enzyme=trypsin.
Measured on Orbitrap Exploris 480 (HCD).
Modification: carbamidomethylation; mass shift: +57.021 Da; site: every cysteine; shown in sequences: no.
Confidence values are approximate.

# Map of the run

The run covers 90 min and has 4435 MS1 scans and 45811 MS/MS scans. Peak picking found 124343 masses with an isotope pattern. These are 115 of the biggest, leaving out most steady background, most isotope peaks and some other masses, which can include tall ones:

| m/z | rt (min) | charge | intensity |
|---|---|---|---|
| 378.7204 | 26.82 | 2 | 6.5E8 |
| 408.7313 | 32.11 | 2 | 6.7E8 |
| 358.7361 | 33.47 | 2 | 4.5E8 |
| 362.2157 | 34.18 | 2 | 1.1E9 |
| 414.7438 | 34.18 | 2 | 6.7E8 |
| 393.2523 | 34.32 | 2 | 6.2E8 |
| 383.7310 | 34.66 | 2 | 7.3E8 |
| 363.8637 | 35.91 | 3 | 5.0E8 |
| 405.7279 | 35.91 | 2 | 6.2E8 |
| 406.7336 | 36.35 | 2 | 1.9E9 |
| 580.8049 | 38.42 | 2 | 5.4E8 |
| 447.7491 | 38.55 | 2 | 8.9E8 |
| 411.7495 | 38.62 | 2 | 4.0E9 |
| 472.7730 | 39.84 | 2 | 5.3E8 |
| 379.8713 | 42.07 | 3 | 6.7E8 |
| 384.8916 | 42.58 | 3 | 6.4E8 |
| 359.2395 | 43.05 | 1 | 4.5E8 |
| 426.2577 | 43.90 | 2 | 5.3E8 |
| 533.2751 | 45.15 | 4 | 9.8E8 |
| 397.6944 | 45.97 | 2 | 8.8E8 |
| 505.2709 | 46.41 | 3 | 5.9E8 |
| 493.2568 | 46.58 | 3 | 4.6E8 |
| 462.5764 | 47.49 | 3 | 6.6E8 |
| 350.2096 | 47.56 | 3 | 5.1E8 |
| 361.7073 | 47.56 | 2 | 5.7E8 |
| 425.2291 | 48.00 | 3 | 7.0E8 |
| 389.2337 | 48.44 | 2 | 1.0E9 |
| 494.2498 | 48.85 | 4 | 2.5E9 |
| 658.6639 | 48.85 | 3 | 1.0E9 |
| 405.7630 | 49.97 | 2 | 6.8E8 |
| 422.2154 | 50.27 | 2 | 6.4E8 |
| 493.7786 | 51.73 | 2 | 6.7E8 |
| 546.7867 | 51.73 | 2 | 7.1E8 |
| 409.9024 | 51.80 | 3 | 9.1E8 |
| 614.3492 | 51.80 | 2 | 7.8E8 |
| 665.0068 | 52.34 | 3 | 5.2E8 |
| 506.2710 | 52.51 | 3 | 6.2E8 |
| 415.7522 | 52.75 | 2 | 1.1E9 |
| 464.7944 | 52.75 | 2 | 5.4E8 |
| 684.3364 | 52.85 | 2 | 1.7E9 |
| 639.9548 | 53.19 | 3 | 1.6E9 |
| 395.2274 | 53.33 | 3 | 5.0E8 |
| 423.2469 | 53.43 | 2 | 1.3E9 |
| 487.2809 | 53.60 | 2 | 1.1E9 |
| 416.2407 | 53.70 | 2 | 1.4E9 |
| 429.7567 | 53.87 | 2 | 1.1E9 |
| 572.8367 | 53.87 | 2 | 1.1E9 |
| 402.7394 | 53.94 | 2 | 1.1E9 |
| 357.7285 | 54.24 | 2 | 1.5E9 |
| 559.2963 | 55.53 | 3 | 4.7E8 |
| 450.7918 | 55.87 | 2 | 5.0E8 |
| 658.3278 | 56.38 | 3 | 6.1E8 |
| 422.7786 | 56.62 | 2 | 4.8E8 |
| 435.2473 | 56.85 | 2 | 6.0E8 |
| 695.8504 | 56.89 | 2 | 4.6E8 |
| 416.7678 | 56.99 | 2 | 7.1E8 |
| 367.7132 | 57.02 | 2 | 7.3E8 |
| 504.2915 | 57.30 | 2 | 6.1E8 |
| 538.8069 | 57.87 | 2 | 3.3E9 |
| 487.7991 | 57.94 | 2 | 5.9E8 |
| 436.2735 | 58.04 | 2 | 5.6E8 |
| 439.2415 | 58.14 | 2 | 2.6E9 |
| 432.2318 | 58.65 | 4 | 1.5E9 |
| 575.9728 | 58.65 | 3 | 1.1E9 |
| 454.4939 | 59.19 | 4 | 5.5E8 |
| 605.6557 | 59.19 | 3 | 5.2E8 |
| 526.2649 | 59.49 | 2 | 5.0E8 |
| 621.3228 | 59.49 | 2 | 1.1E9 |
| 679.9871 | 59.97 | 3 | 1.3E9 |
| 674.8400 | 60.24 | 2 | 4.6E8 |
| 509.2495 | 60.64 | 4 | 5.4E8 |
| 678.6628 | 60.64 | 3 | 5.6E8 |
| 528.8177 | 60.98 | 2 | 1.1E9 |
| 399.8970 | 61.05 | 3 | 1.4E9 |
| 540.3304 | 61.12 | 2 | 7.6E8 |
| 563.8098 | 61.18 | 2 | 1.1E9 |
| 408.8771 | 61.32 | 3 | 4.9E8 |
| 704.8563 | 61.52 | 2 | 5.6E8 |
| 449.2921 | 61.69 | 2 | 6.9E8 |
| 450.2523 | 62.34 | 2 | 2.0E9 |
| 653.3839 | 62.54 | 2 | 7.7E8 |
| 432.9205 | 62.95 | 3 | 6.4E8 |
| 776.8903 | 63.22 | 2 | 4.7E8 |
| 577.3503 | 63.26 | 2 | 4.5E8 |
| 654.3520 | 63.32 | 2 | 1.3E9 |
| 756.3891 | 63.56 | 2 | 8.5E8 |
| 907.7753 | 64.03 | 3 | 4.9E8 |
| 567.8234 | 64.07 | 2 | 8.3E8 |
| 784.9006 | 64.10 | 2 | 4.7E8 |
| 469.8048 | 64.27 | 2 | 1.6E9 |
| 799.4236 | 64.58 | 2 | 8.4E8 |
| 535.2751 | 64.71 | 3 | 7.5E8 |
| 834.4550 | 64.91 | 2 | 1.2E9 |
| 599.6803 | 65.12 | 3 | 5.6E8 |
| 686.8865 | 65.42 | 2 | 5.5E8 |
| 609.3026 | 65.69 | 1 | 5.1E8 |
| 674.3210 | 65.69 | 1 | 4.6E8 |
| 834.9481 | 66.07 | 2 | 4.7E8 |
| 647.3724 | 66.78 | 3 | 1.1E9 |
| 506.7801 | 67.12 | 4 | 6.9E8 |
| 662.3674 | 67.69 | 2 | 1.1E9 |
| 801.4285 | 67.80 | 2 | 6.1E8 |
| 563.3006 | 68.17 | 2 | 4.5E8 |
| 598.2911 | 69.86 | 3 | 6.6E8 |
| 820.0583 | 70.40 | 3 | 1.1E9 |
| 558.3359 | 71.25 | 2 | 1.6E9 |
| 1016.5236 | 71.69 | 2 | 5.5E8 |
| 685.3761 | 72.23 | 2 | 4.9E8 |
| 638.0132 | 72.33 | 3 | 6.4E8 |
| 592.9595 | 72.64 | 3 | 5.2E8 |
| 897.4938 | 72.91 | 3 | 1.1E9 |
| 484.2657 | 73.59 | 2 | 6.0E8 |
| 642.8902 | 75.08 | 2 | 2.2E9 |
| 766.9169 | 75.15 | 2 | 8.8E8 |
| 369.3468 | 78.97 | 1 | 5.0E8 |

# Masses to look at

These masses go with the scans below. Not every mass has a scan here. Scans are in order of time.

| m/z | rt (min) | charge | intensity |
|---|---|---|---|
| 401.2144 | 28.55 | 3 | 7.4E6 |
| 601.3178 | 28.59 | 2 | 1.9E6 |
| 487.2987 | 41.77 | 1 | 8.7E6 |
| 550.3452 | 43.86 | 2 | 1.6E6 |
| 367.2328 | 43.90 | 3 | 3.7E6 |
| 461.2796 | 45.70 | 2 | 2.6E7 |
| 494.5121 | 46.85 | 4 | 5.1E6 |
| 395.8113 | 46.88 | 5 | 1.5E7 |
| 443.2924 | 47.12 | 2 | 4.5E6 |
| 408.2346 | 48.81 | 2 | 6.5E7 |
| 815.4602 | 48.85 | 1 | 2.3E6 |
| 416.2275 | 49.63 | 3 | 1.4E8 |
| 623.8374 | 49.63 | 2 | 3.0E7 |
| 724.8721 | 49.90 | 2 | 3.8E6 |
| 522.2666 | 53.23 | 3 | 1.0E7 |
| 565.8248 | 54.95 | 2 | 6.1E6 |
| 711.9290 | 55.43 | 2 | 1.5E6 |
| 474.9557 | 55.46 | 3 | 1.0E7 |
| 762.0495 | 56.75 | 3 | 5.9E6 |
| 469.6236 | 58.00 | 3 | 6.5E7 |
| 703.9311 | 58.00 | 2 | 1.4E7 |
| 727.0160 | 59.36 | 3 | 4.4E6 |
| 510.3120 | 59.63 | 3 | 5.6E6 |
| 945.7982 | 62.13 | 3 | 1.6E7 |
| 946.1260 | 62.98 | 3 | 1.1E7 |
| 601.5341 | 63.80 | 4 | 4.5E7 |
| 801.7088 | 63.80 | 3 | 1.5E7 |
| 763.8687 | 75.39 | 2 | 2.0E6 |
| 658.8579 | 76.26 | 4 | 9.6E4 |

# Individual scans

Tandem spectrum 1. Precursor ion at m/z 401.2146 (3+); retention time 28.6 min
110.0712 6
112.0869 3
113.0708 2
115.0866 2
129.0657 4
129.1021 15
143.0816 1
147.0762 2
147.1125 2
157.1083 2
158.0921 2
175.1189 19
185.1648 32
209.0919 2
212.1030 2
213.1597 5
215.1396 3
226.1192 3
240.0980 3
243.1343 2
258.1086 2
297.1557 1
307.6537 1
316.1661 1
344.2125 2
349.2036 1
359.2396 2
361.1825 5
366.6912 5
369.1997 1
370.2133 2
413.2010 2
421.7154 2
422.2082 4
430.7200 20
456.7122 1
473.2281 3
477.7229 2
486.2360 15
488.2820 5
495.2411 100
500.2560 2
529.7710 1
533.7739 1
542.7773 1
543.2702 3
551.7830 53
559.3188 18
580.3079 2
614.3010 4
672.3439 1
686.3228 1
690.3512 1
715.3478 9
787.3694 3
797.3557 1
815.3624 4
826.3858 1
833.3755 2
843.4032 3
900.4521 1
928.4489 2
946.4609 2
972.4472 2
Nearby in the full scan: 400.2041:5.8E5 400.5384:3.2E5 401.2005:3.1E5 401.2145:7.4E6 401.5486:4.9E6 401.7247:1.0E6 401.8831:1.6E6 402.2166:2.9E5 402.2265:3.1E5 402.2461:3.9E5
Fragment matches: 175.1189 y1; 361.1825 y3; 316.1661 y5²⁺; 366.6912 y6²⁺; 430.7200 y7²⁺; 495.2411 y8²⁺; 551.7830 y9²⁺; 213.1597 b2; 157.1083 y1-H2O; 158.0921 y1-NH3; 500.2560 y4-NH3; 614.3010 y5-NH3; 307.6537 y5-NH3²⁺; 715.3478 y6-NH3; 843.4032 y7-NH3; 421.7154 y7-H2O²⁺; 422.2082 y7-NH3²⁺; 972.4472 y8-NH3; 486.2360 y8-H2O²⁺; 542.7773 y9-H2O²⁺; 543.2702 y9-NH3²⁺; 185.1648 a2; 215.1396 int. IE-CO; 240.0980 int. EQ-H2O; 243.1343 int. IE; 258.1086 int. EQ; 112.0869 imm. R-NH3
Candidate sequences:
1. VIEQTNRGER 99%

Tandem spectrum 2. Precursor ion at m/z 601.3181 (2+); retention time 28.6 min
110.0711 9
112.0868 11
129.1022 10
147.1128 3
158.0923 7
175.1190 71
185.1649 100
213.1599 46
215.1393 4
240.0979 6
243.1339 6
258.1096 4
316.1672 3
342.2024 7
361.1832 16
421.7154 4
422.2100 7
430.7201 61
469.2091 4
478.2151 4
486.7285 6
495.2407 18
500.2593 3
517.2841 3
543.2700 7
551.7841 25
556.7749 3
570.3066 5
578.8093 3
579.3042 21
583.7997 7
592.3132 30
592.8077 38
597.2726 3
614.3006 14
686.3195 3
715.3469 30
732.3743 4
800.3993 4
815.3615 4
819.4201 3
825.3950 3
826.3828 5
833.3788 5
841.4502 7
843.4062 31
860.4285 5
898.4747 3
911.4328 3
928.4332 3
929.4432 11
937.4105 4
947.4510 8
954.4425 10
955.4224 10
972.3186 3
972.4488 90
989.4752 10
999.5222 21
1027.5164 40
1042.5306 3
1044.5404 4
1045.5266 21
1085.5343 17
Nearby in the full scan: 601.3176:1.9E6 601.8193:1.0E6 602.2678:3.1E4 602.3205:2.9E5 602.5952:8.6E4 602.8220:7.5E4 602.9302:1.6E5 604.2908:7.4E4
The same neutral mass as scan 1, at another charge and at about the same time. The peaks in common include that scan's b2, y1, y3, y5²⁺, y7²⁺, y8²⁺ and y9²⁺.
Fragment matches: 175.1190 y1; 361.1832 y3; 517.2841 y4; 316.1672 y5²⁺; 732.3743 y6; 860.4285 y7; 430.7201 y7²⁺; 989.4752 y8; 495.2407 y8²⁺; 551.7841 y9²⁺; 213.1599 b2; 342.2024 b3; 841.4502 b7; 898.4747 b8; 1027.5164 b9; 158.0923 y1-NH3; 500.2593 y4-NH3; 614.3006 y5-NH3; 715.3469 y6-NH3; 843.4062 y7-NH3; 421.7154 y7-H2O²⁺; 422.2100 y7-NH3²⁺; 972.4488 y8-NH3; 486.7285 y8-NH3²⁺; 1085.5343 y9-NH3; 543.2700 y9-NH3²⁺; 185.1649 a2; 999.5222 a9; 592.3132 precursor-H2O²⁺; 592.8077 precursor-NH3²⁺; 215.1393 int. IE-CO; 240.0979 int. EQ-H2O; 243.1339 int. IE; 258.1096 int. EQ; 112.0868 imm. R-NH3
Candidate sequences:
1. VIEQTNRGER 99%

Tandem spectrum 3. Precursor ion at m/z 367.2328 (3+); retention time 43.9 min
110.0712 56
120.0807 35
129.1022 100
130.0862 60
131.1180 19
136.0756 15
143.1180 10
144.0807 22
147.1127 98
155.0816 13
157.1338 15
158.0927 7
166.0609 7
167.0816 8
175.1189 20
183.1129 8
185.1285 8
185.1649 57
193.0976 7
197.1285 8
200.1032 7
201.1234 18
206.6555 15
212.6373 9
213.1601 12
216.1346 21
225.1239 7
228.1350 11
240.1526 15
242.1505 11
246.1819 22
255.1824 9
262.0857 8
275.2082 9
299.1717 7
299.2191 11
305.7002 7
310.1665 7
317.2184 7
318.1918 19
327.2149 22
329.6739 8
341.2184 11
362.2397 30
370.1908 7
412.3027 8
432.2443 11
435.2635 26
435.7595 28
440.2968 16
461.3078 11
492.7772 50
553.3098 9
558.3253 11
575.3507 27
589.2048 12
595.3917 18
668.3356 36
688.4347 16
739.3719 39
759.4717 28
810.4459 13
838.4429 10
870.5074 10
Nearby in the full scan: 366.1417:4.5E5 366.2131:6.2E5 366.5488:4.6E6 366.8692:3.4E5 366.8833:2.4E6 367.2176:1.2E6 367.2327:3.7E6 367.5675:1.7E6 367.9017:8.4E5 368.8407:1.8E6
Fragment matches: 147.1127 y1; 275.2082 y2; 362.2397 y3; 461.3078 y4; 575.3507 y5; 688.4347 y6; 759.4717 y7; 213.1601 b2; 341.2184 b3; 129.1022 y1-H2O; 130.0862 y1-NH3; 558.3253 y5-NH3; 870.5074 y8-NH3; 435.2635 y8-H2O²⁺; 435.7595 y8-NH3²⁺; 185.1649 a2; 299.1717 int. ALN
Candidate sequences:
1. VLQALNVSKK 99%

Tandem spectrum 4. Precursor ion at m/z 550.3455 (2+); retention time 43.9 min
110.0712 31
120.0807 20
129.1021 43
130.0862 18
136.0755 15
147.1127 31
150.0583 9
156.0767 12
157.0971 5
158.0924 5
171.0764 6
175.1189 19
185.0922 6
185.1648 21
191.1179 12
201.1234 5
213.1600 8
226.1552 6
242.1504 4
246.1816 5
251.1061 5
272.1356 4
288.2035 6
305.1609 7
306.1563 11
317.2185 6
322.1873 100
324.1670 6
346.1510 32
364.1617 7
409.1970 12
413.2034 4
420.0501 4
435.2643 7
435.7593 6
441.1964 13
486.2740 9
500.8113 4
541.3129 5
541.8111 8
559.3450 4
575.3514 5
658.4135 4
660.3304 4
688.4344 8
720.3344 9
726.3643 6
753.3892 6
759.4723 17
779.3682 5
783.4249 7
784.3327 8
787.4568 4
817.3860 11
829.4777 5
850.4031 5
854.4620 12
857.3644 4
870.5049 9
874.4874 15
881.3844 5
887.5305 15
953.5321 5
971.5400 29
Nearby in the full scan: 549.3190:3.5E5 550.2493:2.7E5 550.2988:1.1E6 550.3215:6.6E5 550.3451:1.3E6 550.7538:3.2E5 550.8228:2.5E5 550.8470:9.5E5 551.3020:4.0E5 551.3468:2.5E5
Same neutral mass as scan 3, at another charge and at about the same time. The peaks in common include that scan's b2, y1, y5, y6 and y7.
Fragment matches: 147.1127 y1; 575.3514 y5; 688.4344 y6; 759.4723 y7; 887.5305 y8; 500.8113 y9²⁺; 213.1600 b2; 129.1021 y1-H2O; 130.0862 y1-NH3; 870.5049 y8-NH3; 435.2643 y8-H2O²⁺; 435.7593 y8-NH3²⁺; 185.1648 a2
Candidate sequences:
1. VLQALNVSKK 99%
Probably co-isolated: KPSEVLEAVK (2+, m/z 550.32): 226.1552 b2; 246.1816 y2; 317.2185 y3; 559.3450 y5; 658.4135 y6; 783.4249 b7; 787.4568 y7; 854.4620 b8; 874.4874 y8; 953.5321 b9; 971.5400 y9

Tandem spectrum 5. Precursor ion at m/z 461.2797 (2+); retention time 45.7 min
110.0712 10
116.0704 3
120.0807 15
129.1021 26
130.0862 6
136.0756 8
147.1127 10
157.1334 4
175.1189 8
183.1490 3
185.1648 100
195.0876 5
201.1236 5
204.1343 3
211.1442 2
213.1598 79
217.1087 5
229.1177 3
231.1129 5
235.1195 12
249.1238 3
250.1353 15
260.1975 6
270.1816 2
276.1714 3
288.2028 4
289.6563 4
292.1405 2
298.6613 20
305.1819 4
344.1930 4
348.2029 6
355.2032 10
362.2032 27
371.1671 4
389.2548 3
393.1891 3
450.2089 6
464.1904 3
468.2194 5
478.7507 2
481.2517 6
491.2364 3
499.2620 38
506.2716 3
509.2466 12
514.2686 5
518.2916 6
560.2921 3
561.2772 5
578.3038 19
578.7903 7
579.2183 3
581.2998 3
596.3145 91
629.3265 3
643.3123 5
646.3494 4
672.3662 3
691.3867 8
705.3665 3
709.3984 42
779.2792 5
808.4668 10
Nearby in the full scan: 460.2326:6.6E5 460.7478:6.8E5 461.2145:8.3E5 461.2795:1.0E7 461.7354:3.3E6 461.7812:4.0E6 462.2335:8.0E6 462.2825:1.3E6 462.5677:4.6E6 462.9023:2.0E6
Fragment matches: 147.1127 y1; 204.1343 y2; 305.1819 y3; 362.2032 y4; 499.2620 y5; 250.1353 y5²⁺; 596.3145 y6; 298.6613 y6²⁺; 709.3984 y7; 355.2032 y7²⁺; 808.4668 y8; 213.1598 b2; 129.1021 y1-H2O; 130.0862 y1-NH3; 344.1930 y4-H2O; 481.2517 y5-H2O; 578.3038 y6-H2O; 289.6563 y6-H2O²⁺; 691.3867 y7-H2O; 185.1648 a2; 183.1490 int. LP-CO; 195.0876 int. HG; 211.1442 int. LP; 235.1195 int. PH; 292.1405 int. PHG; 348.2029 int. LPH; 393.1891 int. PHGT; 450.2089 int. PHGTG; 110.0712 imm. H
Candidate sequences:
1. LVLPHGTGK 99%

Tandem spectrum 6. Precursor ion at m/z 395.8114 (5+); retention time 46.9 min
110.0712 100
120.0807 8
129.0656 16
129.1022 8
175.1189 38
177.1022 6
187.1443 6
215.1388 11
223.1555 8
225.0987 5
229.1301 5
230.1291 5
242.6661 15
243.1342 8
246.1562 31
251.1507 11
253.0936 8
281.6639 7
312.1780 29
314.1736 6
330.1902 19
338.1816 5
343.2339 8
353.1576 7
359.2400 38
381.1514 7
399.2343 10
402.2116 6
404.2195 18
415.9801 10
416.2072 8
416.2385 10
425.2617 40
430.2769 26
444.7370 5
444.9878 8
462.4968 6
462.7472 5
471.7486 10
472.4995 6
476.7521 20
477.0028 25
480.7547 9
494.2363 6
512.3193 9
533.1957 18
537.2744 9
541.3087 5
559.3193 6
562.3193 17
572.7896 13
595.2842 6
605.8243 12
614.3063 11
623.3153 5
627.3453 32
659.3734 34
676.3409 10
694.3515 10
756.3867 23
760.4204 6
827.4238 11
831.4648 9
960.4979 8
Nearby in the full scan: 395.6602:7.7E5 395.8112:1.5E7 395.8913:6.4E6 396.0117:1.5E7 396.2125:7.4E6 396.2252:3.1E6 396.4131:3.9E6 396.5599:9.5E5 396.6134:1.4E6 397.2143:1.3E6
Fragment matches: 175.1189 y1; 312.1780 y2; 425.2617 y3; 562.3193 y4; 281.6639 y4²⁺; 659.3734 y5; 330.1902 y5²⁺; 760.4204 y6; 831.4648 y7; 960.4979 y8; 480.7547 y8²⁺; 605.8243 y10²⁺; 404.2195 y10³⁺; 129.0656 b2; 572.7896 b11²⁺; 471.7486 y8-H2O²⁺; 187.1443 int. IT-CO; 215.1388 int. IT; 223.1555 int. HI-CO; 225.0987 int. DH-CO; 243.1342 int. LE; 251.1507 int. HI; 253.0936 int. DH; 314.1736 int. LEA; 338.1816 int. TVH; 381.1514 int. GADH; 110.0712 imm. H
Candidate sequences:
1. AGADHITVHLEATPHIHR 99%
Probably co-isolated: LREIDEAIAR (3+, m/z 395.89): 246.1562 y2; 359.2400 y3; 399.2343 b3; 430.2769 y4; 512.3193 b4; 559.3193 y5; 627.3453 b5; 756.3867 b6; 827.4238 b7

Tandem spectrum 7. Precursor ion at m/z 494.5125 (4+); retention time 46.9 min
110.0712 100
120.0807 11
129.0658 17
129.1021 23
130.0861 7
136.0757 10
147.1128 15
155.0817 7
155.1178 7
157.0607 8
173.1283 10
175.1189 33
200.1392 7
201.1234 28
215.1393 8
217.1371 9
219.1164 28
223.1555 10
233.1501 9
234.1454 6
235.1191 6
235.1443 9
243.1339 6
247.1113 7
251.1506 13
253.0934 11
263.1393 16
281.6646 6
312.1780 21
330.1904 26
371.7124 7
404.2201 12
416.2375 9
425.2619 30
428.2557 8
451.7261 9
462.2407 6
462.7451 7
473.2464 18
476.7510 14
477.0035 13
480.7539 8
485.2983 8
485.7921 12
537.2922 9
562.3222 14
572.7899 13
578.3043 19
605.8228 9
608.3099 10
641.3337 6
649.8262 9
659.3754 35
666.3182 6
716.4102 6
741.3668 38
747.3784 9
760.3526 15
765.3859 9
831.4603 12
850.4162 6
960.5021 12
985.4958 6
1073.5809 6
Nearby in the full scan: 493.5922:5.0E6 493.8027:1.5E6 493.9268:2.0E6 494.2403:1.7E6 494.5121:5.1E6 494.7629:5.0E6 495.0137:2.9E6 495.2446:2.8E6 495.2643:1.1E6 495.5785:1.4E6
The same neutral mass as scan 6, at another charge and at about the same time. Recurring here: scan 6's y4²⁺, y5, y5²⁺, y7, y8, y8²⁺, y10²⁺ and y10³⁺.
Fragment matches: 175.1189 y1; 312.1780 y2; 425.2619 y3; 562.3222 y4; 281.6646 y4²⁺; 659.3754 y5; 330.1904 y5²⁺; 831.4603 y7; 416.2375 y7²⁺; 960.5021 y8; 480.7539 y8²⁺; 1073.5809 y9; 537.2922 y9²⁺; 605.8228 y10²⁺; 404.2201 y10³⁺; 476.7510 y17⁴⁺; 129.0658 b2; 666.3182 b7; 765.3859 b8; 451.7261 b9²⁺; 572.7899 b11²⁺; 608.3099 b12²⁺; 371.7124 y6-H2O²⁺; 747.3784 b8-H2O; 649.8262 b13-H2O²⁺; 173.1283 int. TV-CO; 201.1234 int. TV; 215.1393 int. IT; 223.1555 int. HI-CO; 235.1191 int. PH; 243.1339 int. LE; 251.1506 int. HI; 253.0934 int. DH; 110.0712 imm. H; 477.0035 y17⁴⁺ M+1
Candidate sequences:
1. AGADHITVHLEATPHIHR 99%

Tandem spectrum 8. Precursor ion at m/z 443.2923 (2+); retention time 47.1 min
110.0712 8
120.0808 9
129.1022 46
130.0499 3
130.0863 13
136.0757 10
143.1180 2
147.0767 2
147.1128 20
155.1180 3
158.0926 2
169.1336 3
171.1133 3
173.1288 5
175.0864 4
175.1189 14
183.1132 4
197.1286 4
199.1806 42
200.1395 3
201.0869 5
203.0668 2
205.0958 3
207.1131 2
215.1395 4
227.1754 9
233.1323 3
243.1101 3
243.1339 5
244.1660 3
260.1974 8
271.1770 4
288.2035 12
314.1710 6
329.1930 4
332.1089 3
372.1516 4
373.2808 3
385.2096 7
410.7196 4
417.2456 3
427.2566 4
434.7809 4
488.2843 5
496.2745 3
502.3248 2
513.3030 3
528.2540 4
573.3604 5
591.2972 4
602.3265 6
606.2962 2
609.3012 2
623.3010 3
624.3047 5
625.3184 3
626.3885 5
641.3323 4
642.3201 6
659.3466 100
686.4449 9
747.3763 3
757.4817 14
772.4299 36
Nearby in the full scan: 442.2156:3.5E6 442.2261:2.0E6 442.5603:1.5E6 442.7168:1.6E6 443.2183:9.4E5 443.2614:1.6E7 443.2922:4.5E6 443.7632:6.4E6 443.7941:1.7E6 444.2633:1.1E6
Fragment matches: 147.1128 y1; 260.1974 y2; 373.2808 y3; 502.3248 y4; 573.3604 y5; 686.4449 y6; 757.4817 y7; 200.1395 b2; 513.3030 b5; 626.3885 b6; 129.1022 y1-H2O; 130.0863 y1-NH3; 183.1132 b2-NH3; 496.2745 b5-NH3; 434.7809 precursor-NH3²⁺
Candidate sequences:
1. KALAELLK 50%
2. KAIAEILK 50%
The sequence fits with Ile and with Leu.

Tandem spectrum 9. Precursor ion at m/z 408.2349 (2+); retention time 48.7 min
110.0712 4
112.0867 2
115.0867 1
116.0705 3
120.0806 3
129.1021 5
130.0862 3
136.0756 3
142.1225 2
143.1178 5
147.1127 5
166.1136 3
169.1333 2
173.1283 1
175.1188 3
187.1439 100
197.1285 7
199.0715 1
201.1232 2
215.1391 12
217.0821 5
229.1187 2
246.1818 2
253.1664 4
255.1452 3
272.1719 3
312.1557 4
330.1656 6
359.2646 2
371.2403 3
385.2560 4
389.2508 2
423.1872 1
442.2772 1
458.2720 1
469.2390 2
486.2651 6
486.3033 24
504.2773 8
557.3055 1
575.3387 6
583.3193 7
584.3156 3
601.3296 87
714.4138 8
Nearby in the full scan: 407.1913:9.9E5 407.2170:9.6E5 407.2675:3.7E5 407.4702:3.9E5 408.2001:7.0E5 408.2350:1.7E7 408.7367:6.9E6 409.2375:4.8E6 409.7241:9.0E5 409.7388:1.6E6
Fragment matches: 116.0705 y1; 272.1719 y2; 385.2560 y3; 486.3033 y4; 601.3296 y5; 714.4138 y6; 215.1391 b2; 330.1656 b3; 255.1452 y2-NH3; 583.3193 y5-H2O; 197.1285 b2-H2O; 312.1557 b3-H2O; 187.1439 a2; 199.0715 int. DT-H2O; 201.1232 int. LD-CO; 217.0821 int. DT; 229.1187 int. LD; 371.2403 int. TLR; 486.2651 int. DTLR; 112.0867 imm. R-NH3
Candidate sequences:
1. TLDTLRP 99%

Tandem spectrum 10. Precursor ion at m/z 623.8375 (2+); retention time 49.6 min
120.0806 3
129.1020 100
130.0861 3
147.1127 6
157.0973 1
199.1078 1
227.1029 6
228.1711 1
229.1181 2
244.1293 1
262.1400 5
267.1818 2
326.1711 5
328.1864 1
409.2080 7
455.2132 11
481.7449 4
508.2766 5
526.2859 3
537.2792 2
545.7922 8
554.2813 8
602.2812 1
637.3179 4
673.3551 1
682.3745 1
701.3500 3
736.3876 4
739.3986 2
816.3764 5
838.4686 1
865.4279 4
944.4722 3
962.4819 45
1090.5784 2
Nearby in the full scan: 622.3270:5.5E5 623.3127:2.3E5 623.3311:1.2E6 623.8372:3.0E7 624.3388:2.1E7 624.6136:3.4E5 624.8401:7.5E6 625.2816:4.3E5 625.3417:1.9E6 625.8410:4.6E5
Fragment matches: 147.1127 y1; 262.1400 y2; 409.2080 y3; 508.2766 y4; 637.3179 y5; 736.3876 y6; 865.4279 y7; 962.4819 y8; 481.7449 y8²⁺; 1090.5784 y9; 545.7922 y9²⁺; 157.0973 b2; 739.3986 b7; 838.4686 b8; 130.0861 y1-NH3; 244.1293 y2-H2O; 944.4722 y8-H2O; 537.2792 y9-NH3²⁺; 267.1818 b3-H2O; 129.1020 a2; 199.1078 int. PE-CO; 227.1029 int. PE; 228.1711 int. VK; 229.1181 int. EV; 326.1711 int. PEV; 328.1864 int. VEV; 455.2132 int. PEVE; 554.2813 int. PEVEV; 701.3500 int. PEVEVF; 120.0806 imm. F
Candidate sequences:
1. GVKPEVEVFDK 99%

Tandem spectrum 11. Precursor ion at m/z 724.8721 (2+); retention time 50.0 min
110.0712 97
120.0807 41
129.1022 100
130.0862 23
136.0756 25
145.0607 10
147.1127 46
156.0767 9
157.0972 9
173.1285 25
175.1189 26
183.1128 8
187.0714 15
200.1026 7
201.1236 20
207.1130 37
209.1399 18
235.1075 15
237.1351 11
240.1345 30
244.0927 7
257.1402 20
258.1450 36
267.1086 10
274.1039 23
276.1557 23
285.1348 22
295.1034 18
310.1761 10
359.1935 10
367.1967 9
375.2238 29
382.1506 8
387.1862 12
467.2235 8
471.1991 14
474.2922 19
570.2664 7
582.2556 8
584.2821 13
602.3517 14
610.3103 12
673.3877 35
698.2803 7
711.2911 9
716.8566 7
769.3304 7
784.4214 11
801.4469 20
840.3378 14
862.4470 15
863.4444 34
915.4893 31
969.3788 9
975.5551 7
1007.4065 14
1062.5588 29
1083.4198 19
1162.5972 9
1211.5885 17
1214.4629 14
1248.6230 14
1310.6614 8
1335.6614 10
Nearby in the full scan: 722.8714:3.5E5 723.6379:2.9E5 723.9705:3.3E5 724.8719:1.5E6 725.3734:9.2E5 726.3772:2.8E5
Fragment matches: 147.1127 y1; 276.1557 y2; 375.2238 y3; 474.2922 y4; 602.3517 y5; 673.3877 y6; 801.4469 y7; 915.4893 y8; 1062.5588 y9; 1248.6230 y11; 1335.6614 y12; 201.1236 b2; 258.1450 b3; 387.1862 b4; 129.1022 y1-H2O; 130.0862 y1-NH3; 784.4214 y7-NH3; 183.1128 b2-H2O; 240.1345 b3-H2O; 173.1285 a2; 359.1935 a4; 274.1039 int. SGE; 120.0807 imm. F
Candidate sequences:
1. LSGEFNQAQVVEK 99%

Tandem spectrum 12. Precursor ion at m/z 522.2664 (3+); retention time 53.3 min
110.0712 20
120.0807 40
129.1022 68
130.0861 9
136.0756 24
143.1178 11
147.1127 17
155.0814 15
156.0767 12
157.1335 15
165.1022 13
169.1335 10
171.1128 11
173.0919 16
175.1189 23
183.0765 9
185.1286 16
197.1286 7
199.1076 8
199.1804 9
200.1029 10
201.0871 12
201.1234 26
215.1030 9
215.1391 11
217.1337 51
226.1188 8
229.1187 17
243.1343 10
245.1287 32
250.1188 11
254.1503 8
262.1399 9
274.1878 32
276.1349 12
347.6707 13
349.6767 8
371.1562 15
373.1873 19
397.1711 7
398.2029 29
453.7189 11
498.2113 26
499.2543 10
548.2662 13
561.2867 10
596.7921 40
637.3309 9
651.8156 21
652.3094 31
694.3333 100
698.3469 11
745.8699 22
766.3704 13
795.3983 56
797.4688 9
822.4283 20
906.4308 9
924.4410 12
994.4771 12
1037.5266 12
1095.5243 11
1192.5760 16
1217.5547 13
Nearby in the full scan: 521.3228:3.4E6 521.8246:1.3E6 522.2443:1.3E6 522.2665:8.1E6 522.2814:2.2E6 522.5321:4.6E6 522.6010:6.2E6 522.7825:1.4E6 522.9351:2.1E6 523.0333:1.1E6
Fragment matches: 147.1127 y1; 561.2867 y5; 698.3469 y6; 349.6767 y6²⁺; 795.3983 y7; 398.2029 y7²⁺; 924.4410 y8; 1037.5266 y9; 201.0871 b2; 129.1022 y1-H2O; 130.0861 y1-NH3; 906.4308 y8-H2O; 453.7189 y8-H2O²⁺; 183.0765 b2-H2O; 397.1711 b4-H2O; 173.0919 a2; 110.0712 imm. H
Candidate sequences:
1. EAVDIIEPHDEGLK 99%

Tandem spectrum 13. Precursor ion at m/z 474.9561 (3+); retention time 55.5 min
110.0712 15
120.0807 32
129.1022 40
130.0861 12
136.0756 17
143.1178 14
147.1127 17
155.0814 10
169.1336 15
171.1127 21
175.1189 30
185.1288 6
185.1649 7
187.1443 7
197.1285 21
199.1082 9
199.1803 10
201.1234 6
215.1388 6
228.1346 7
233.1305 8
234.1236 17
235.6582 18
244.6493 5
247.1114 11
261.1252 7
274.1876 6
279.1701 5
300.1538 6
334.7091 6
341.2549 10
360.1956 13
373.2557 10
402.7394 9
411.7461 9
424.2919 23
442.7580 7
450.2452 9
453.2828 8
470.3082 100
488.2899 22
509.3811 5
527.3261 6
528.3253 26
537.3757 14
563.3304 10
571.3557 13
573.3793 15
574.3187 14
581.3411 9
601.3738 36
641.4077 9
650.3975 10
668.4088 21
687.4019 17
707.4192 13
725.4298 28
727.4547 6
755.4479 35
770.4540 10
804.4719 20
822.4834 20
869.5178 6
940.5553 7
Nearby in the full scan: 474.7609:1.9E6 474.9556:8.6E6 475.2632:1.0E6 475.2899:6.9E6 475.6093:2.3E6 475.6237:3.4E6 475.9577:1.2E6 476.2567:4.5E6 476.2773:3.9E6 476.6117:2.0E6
Fragment matches: 175.1189 y1; 274.1876 y2; 373.2557 y3; 470.3082 y4; 235.6582 y4²⁺; 571.3557 y5; 668.4088 y6; 334.7091 y6²⁺; 725.4298 y7; 822.4834 y8; 411.7461 y8²⁺; 341.2549 b3; 488.2899 b4; 244.6493 b4²⁺; 601.3738 b5; 755.4479 b7; 453.2828 y4-NH3; 650.3975 y6-H2O; 707.4192 y7-H2O; 804.4719 y8-H2O; 402.7394 y8-H2O²⁺; 424.2919 b4-CH4SO; 537.3757 b5-CH4SO; 573.3793 a5; 727.4547 a7; 155.0814 int. PG; 169.1336 int. PV-CO; 171.1127 int. PT-CO; 197.1285 int. PV; 199.1082 int. PT; 233.1305 int. M(ox)I-CO; 247.1114 int. VM(ox); 261.1252 int. M(ox)I; 360.1956 int. LVM(ox)
Candidate sequences:
1. KLVM(ox)IPGPTPVVR 99%

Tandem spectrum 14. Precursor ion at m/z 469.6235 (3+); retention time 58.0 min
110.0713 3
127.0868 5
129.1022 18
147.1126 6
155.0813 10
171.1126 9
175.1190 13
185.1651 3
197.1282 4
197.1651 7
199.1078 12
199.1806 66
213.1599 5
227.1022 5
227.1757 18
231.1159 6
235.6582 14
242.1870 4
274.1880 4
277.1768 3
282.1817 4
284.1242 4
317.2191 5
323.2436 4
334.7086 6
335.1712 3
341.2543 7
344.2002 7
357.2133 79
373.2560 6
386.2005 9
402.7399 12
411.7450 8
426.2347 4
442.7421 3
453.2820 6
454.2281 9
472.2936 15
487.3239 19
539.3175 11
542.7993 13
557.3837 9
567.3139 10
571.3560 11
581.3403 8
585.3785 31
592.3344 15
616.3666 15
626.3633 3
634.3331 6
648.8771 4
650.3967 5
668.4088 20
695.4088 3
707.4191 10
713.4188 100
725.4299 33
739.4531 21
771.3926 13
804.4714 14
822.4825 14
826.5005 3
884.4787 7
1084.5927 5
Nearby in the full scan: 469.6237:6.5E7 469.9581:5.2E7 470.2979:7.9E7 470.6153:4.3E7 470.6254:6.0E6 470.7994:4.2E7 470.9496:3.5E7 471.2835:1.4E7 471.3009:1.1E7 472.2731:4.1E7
Compared with scan 13, this peptide measures about 16.00 Da lighter. Shared peaks include that scan's y3, y4²⁺, y5, y6, y6²⁺, y7, y8 and y8²⁺. Shifted by that mass: that scan's b4 to 472.2936, b5 to 585.3785, b7 to 739.4531.
Fragment matches: 175.1190 y1; 274.1880 y2; 373.2560 y3; 235.6582 y4²⁺; 571.3560 y5; 668.4088 y6; 334.7086 y6²⁺; 725.4299 y7; 822.4825 y8; 411.7450 y8²⁺; 242.1870 b2; 341.2543 b3; 472.2936 b4; 585.3785 b5; 739.4531 b7; 453.2820 y4-NH3; 277.1768 y5-H2O²⁺; 650.3967 y6-H2O; 707.4191 y7-H2O; 804.4714 y8-H2O; 402.7399 y8-H2O²⁺; 323.2436 b3-H2O; 557.3837 a5; 344.2002 int. LVM
Candidate sequences:
1. KLVMIPGPTPVVR 99%
Probably co-isolated: ILVSLLHEMAKR (3+, m/z 470.61): 227.1757 b2; 634.3331 y5; 771.3926 y6; 884.4787 y7; 1084.5927 y9

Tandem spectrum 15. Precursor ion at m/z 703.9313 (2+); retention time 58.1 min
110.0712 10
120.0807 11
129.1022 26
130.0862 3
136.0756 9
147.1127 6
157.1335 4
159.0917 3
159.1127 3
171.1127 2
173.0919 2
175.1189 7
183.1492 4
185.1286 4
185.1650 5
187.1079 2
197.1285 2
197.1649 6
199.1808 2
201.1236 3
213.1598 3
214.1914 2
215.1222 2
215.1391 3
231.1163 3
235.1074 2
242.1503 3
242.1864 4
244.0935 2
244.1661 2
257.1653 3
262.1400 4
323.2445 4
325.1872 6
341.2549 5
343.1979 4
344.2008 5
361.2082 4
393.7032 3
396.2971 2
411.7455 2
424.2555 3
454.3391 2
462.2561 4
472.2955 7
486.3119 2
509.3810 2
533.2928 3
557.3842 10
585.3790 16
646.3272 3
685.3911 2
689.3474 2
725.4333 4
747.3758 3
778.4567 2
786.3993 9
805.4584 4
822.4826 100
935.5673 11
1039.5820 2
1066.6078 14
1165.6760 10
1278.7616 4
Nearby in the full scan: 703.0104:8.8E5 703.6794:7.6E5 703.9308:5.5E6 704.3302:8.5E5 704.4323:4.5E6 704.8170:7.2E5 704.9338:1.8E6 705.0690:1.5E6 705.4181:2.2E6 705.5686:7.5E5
The same neutral mass as scan 14, at another charge and at about the same time. Shared peaks include that scan's b2, b3, b4, b5, y1, y7, y8 and y8²⁺.
Fragment matches: 175.1189 y1; 725.4333 y7; 822.4826 y8; 411.7455 y8²⁺; 935.5673 y9; 1066.6078 y10; 1165.6760 y11; 1278.7616 y12; 242.1864 b2; 341.2549 b3; 472.2955 b4; 585.3790 b5; 805.4584 y8-NH3; 323.2445 b3-H2O; 214.1914 a2; 557.3842 a5; 185.1650 int. LV-CO; 197.1285 int. PV; 213.1598 int. LV; 231.1163 int. VM; 344.2008 int. LVM
Candidate sequences:
1. KLVMIPGPTPVVR 99%

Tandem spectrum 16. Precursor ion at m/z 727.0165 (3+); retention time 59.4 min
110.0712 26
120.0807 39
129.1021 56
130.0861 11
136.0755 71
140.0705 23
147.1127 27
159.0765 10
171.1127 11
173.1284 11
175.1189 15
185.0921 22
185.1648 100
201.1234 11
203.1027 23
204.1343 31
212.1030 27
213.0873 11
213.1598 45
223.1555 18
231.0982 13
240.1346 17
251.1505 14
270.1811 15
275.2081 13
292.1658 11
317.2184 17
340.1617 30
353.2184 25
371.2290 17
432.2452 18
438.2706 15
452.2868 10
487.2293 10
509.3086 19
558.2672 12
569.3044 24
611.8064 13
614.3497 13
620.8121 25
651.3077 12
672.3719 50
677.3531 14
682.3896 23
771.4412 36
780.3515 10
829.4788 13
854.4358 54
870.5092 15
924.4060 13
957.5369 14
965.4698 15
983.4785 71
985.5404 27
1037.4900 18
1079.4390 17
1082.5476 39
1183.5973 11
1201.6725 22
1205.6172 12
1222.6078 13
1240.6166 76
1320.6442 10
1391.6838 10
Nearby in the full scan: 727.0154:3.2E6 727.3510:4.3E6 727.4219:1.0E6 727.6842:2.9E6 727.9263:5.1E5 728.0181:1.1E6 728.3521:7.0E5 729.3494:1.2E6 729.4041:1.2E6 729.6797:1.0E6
Fragment matches: 147.1127 y1; 275.2081 y2; 438.2706 y3; 509.3086 y4; 672.3719 y5; 771.4412 y6; 870.5092 y7; 985.5404 y8; 1205.6172 y10; 1320.6442 y11; 1391.6838 y12; 231.0982 b2; 129.1021 y1-H2O; 130.0861 y1-NH3; 213.0873 b2-H2O; 203.1027 a2; 340.1617 int. PNQ; 487.2293 int. PNQF; 558.2672 int. PNQFA; 120.0807 imm. F; 136.0755 imm. Y
Candidate sequences:
1. ETPNQFAADGYDVVYAYKK 99%

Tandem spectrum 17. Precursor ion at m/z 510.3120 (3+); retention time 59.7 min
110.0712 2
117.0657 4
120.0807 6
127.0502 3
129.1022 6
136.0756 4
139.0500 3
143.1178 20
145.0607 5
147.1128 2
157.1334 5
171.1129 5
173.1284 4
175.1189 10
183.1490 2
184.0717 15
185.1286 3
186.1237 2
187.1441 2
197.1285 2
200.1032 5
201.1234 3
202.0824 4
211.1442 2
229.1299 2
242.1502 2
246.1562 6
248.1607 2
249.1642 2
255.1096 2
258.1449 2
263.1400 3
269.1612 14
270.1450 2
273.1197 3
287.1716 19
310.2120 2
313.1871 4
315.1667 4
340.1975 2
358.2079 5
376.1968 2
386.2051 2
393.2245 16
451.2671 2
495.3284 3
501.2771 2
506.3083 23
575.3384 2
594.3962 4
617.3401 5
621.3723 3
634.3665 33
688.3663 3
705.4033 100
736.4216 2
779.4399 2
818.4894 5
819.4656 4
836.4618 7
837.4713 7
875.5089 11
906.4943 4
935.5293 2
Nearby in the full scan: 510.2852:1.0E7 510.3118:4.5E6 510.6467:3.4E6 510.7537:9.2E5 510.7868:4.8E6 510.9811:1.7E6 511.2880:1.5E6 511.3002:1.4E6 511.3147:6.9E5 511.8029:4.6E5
Fragment matches: 175.1189 y1; 451.2671 y3; 621.3723 y5; 779.4399 y7; 836.4618 y8; 935.5293 y9; 186.1237 b2; 495.3284 b5; 594.3962 b6; 273.1197 int. GGTG; 310.2120 int. VPI; 313.1871 int. VVGG; 315.1667 int. VGGT; 136.0756 imm. Y; 837.4713 y8 M+1
Candidate sequences:
1. GKVPIVVGGTGLYIR 99%

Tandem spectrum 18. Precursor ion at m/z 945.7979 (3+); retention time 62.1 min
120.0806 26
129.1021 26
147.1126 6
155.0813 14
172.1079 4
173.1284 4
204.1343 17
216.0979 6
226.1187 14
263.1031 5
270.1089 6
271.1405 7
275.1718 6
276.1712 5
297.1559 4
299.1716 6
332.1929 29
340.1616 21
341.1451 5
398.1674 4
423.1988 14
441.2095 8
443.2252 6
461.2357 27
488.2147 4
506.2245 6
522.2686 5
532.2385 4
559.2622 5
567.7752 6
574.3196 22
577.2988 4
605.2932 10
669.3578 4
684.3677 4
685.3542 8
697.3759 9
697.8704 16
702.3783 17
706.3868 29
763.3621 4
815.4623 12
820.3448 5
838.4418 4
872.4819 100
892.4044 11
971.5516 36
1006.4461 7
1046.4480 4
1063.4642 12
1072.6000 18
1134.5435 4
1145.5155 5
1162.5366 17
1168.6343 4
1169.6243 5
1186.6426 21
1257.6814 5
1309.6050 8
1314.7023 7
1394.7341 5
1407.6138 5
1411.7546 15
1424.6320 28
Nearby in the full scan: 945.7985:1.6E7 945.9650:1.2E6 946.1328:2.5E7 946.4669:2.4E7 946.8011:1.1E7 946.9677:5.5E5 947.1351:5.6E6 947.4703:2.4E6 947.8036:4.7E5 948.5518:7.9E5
Fragment matches: 147.1126 y1; 204.1343 y2; 275.1718 y3; 332.1929 y4; 461.2357 y5; 574.3196 y6; 702.3783 y7; 815.4623 y8; 872.4819 y9; 971.5516 y10; 1072.6000 y11; 1186.6426 y12; 1257.6814 y13; 1314.7023 y14; 1411.7546 y15; 706.3868 y15²⁺; 276.1712 b2; 506.2245 b4; 605.2932 b5; 763.3621 b7; 892.4044 b8; 1006.4461 b9; 1063.4642 b10; 532.2385 b10²⁺; 1162.5366 b11; 1309.6050 b12; 1424.6320 b13; 129.1021 y1-H2O; 443.2252 y5-H2O; 684.3677 y7-H2O; 685.3542 y7-NH3; 1168.6343 y12-H2O; 1169.6243 y12-NH3; 1394.7341 y15-NH3; 697.3759 y15-H2O²⁺; 697.8704 y15-NH3²⁺; 488.2147 b4-H2O; 1046.4480 b10-NH3; 1145.5155 b11-NH3; 1407.6138 b13-NH3; 577.2988 a5; 1134.5435 a11; 155.0813 int. PG; 216.0979 int. NT; 226.1187 int. PGA; 263.1031 int. FD; 270.1089 int. DPG; 271.1405 int. NGV; 299.1716 int. GLQ; 340.1616 int. PGAN; 341.1451 int. DPGA; 441.2095 int. PGANT; 120.0806 imm. F
Candidate sequences:
1. FKDDVTGENGVFDPGANTVGLQIEGAGK 99%

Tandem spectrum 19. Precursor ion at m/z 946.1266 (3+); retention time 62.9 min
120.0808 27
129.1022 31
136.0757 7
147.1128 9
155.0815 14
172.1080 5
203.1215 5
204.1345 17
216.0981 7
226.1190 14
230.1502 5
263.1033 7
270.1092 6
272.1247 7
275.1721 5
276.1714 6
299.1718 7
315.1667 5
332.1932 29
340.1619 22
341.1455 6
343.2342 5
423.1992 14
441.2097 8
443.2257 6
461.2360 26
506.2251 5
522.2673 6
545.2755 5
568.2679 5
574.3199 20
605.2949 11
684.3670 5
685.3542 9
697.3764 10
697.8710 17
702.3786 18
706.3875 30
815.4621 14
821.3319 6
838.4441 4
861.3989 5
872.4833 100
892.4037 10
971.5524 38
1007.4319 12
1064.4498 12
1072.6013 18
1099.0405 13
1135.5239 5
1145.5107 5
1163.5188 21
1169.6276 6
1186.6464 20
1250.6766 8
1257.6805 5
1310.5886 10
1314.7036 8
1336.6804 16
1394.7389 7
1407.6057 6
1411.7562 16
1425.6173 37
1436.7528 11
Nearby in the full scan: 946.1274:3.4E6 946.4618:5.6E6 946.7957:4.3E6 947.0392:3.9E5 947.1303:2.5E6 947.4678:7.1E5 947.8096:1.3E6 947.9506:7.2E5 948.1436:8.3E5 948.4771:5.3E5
Against scan 18, this peptide measures about 0.99 Da heavier. The peaks in common include scan 18's y9, y10, y11, y12, y13, y14, y15 and y15²⁺. Moved by the same mass: scan 18's b9 to 1007.4319, b10 to 1064.4498, b11 to 1163.5188, b12 to 1310.5886, b13 to 1425.6173.
Fragment matches: 147.1128 y1; 204.1345 y2; 275.1721 y3; 332.1932 y4; 461.2360 y5; 574.3199 y6; 702.3786 y7; 815.4621 y8; 872.4833 y9; 971.5524 y10; 1072.6013 y11; 1186.6464 y12; 1257.6805 y13; 1314.7036 y14; 1411.7562 y15; 706.3875 y15²⁺; 276.1714 b2; 506.2251 b4; 605.2949 b5; 892.4037 b8; 1007.4319 b9; 1064.4498 b10; 1163.5188 b11; 1310.5886 b12; 1425.6173 b13; 129.1022 y1-H2O; 315.1667 y4-NH3; 443.2257 y5-H2O; 684.3670 y7-H2O; 685.3542 y7-NH3; 1169.6276 y12-NH3; 1394.7389 y15-NH3; 697.3764 y15-H2O²⁺; 697.8710 y15-NH3²⁺; 1145.5107 b11-H2O; 1407.6057 b13-H2O; 1135.5239 a11; 155.0815 int. PG; 216.0981 int. NT; 226.1190 int. PGA; 263.1033 int. FD; 270.1092 int. DPG; 272.1247 int. N(deam)GV; 299.1718 int. GLQ; 340.1619 int. PGAN; 341.1455 int. DPGA; 441.2097 int. PGANT; 120.0808 imm. F
Candidate sequences:
1. FKDDVTGEN(deam)GVFDPGANTVGLQIEGAGK 99%

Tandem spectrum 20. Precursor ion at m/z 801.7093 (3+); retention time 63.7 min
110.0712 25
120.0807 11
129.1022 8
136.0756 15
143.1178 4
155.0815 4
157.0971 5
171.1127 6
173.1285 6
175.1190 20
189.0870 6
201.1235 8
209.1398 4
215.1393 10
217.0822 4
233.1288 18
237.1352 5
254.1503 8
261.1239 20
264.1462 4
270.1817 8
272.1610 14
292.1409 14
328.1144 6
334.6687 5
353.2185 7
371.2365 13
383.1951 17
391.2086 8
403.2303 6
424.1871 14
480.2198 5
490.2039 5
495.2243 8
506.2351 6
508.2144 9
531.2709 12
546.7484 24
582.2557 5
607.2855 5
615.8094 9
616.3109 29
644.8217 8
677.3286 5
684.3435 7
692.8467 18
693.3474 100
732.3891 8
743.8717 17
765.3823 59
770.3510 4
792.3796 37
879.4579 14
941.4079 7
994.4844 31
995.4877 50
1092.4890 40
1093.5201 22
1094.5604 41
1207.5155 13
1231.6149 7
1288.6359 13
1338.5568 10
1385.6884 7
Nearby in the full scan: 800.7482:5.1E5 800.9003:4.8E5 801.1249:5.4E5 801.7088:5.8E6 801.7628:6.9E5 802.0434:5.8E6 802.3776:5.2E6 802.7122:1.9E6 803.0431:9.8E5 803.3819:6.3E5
Fragment matches: 175.1190 y1; 371.2365 y3; 531.2709 y4; 334.6687 y5²⁺; 765.3823 y6; 383.1951 y6²⁺; 1092.4890 y9; 546.7484 y9²⁺; 1207.5155 y10; 1338.5568 y11; 157.0971 b2; 270.1817 b3; 353.2185 b4-H2O; 129.1022 a2; 254.1503 int. GIT-H2O; 272.1610 int. GIT; 328.1144 int. DPD; 424.1871 int. PYY; 495.2243 int. PYYA; 582.2557 int. PYYAS; 110.0712 imm. H; 136.0756 imm. Y
Candidate sequences:
1. VGITPYYASLMDPDDPHCPVR 99%

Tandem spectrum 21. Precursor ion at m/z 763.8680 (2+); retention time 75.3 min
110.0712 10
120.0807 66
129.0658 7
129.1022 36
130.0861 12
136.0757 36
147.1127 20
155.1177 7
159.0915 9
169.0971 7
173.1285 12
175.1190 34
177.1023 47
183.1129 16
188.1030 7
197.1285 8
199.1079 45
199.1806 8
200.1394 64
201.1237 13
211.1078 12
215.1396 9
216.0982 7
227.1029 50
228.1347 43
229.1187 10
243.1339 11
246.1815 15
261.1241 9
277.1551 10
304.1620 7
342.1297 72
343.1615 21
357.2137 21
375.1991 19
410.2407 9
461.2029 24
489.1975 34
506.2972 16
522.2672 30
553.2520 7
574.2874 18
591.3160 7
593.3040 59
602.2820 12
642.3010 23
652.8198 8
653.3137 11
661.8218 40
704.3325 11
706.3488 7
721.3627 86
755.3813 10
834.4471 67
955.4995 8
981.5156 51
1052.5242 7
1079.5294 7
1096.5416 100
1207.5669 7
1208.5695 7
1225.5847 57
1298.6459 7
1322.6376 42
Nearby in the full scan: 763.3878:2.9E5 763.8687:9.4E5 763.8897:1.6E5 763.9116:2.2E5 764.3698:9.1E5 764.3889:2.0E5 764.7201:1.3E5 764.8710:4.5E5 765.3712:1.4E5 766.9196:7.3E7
Fragment matches: 175.1190 y1; 304.1620 y2; 375.1991 y3; 522.2672 y4; 593.3040 y5; 721.3627 y6; 834.4471 y7; 981.5156 y8; 1096.5416 y9; 1225.5847 y10; 1322.6376 y11; 661.8218 y11²⁺; 704.3325 y6-NH3; 1207.5669 y10-H2O; 1208.5695 y10-NH3; 652.8198 y11-H2O²⁺; 653.3137 y11-NH3²⁺; 177.1023 a2; 199.1079 int. PE-CO; 227.1029 int. PE; 342.1297 int. PED; 489.1975 int. FPED; 602.2820 int. PEDFL; 120.0807 imm. F
Candidate sequences:
1. GFPEDFLQAFAER 99%

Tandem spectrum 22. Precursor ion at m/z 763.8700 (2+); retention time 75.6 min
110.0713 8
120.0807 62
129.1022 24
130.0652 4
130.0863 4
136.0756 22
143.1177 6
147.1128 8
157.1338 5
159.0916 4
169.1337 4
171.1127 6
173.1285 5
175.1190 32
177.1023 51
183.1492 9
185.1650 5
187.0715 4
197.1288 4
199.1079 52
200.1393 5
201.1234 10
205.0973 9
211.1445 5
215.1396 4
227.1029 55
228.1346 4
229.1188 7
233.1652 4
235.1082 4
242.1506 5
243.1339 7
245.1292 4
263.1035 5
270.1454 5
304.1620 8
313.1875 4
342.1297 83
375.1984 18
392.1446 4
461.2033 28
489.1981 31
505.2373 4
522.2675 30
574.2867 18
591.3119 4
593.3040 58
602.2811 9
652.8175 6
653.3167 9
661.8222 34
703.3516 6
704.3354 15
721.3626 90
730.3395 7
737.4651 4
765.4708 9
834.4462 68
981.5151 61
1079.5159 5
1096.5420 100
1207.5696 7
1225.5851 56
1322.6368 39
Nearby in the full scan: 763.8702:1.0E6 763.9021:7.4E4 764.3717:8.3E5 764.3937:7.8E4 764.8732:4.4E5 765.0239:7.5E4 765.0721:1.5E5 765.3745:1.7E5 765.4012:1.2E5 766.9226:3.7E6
The same precursor as scan 21 and at about the same time. Shared peaks include scan 21's y5, y6, y7, y8, y9, y10, y11 and y11²⁺.
Fragment matches: 175.1190 y1; 304.1620 y2; 375.1984 y3; 522.2675 y4; 593.3040 y5; 721.3626 y6; 834.4462 y7; 981.5151 y8; 1096.5420 y9; 1225.5851 y10; 1322.6368 y11; 661.8222 y11²⁺; 205.0973 b2; 505.2373 y4-NH3; 703.3516 y6-H2O; 704.3354 y6-NH3; 1079.5159 y9-NH3; 1207.5696 y10-H2O; 652.8175 y11-H2O²⁺; 177.1023 a2; 199.1079 int. PE-CO; 227.1029 int. PE; 235.1082 int. DF-CO; 242.1506 int. LQ; 245.1292 int. FP; 263.1035 int. DF; 313.1875 int. LQA; 342.1297 int. PED; 392.1446 int. EDF; 489.1981 int. FPED; 602.2811 int. PEDFL; 730.3395 int. PEDFLQ; 120.0807 imm. F; 653.3167 y11-H2O²⁺ M+1
Candidate sequences:
1. GFPEDFLQAFAER 99%

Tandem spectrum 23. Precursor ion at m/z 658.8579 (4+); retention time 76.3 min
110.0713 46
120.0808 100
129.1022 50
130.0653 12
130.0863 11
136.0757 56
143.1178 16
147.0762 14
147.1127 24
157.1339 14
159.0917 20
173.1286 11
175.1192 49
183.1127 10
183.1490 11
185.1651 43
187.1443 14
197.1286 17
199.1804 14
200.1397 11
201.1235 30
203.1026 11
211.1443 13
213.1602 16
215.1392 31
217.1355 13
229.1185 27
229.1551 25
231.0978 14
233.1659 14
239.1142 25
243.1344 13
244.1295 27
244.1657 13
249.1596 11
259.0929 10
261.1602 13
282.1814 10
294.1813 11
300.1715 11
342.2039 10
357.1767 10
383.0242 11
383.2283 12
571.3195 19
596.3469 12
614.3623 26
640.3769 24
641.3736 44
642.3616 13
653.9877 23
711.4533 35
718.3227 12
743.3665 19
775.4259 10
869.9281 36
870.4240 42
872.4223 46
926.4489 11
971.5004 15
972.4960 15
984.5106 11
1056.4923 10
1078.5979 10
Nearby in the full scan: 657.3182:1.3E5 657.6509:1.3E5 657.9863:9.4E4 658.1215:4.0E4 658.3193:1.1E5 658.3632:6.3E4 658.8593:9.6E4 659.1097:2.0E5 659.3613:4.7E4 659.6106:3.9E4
Fragment matches: 175.1192 y1; 711.4533 y6; 1078.5979 y9; 596.3469 y10²⁺; 571.3195 b5; 872.4223 b7; 971.5004 b8; 120.0808 b2-NH3²⁺; 342.2039 int. VLE; 110.0713 imm. H; 159.0917 imm. W; 972.4960 b8 M+1
Candidate sequences:
1. VRSEVWDVLEEVITEHPVLLNR 90%

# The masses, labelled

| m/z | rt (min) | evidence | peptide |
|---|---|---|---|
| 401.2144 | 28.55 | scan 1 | VIEQTNRGER |
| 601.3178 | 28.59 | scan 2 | VIEQTNRGER |
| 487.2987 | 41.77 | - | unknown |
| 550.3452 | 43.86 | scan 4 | VLQALNVSKK |
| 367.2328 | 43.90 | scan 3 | VLQALNVSKK |
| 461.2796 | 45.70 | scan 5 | LVLPHGTGK |
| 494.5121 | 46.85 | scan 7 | AGADHITVHLEATPHIHR |
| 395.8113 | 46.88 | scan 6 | AGADHITVHLEATPHIHR |
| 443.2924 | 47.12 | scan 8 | KALAELLK (I or L uncertain) |
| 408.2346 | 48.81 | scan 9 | TLDTLRP |
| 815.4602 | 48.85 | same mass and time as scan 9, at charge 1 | TLDTLRP |
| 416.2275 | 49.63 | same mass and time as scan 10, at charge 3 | GVKPEVEVFDK |
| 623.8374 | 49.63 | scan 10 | GVKPEVEVFDK |
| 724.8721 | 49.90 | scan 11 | LSGEFNQAQVVEK |
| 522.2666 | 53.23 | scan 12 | EAVDIIEPHDEGLK |
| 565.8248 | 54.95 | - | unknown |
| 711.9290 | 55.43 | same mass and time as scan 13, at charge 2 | KLVM(ox)IPGPTPVVR |
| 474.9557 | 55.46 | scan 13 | KLVM(ox)IPGPTPVVR |
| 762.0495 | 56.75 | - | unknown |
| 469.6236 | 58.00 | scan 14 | KLVMIPGPTPVVR |
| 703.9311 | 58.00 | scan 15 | KLVMIPGPTPVVR |
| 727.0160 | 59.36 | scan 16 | ETPNQFAADGYDVVYAYKK |
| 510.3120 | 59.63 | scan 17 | GKVPIVVGGTGLYIR |
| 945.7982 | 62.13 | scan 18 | FKDDVTGENGVFDPGANTVGLQIEGAGK |
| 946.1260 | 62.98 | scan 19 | FKDDVTGEN(deam)GVFDPGANTVGLQIEGAGK |
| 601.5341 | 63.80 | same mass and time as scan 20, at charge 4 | VGITPYYASLMDPDDPHCPVR |
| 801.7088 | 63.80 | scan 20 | VGITPYYASLMDPDDPHCPVR |
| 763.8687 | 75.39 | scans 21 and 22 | GFPEDFLQAFAER |
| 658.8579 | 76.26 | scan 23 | VRSEVWDVLEEVITEHPVLLNR |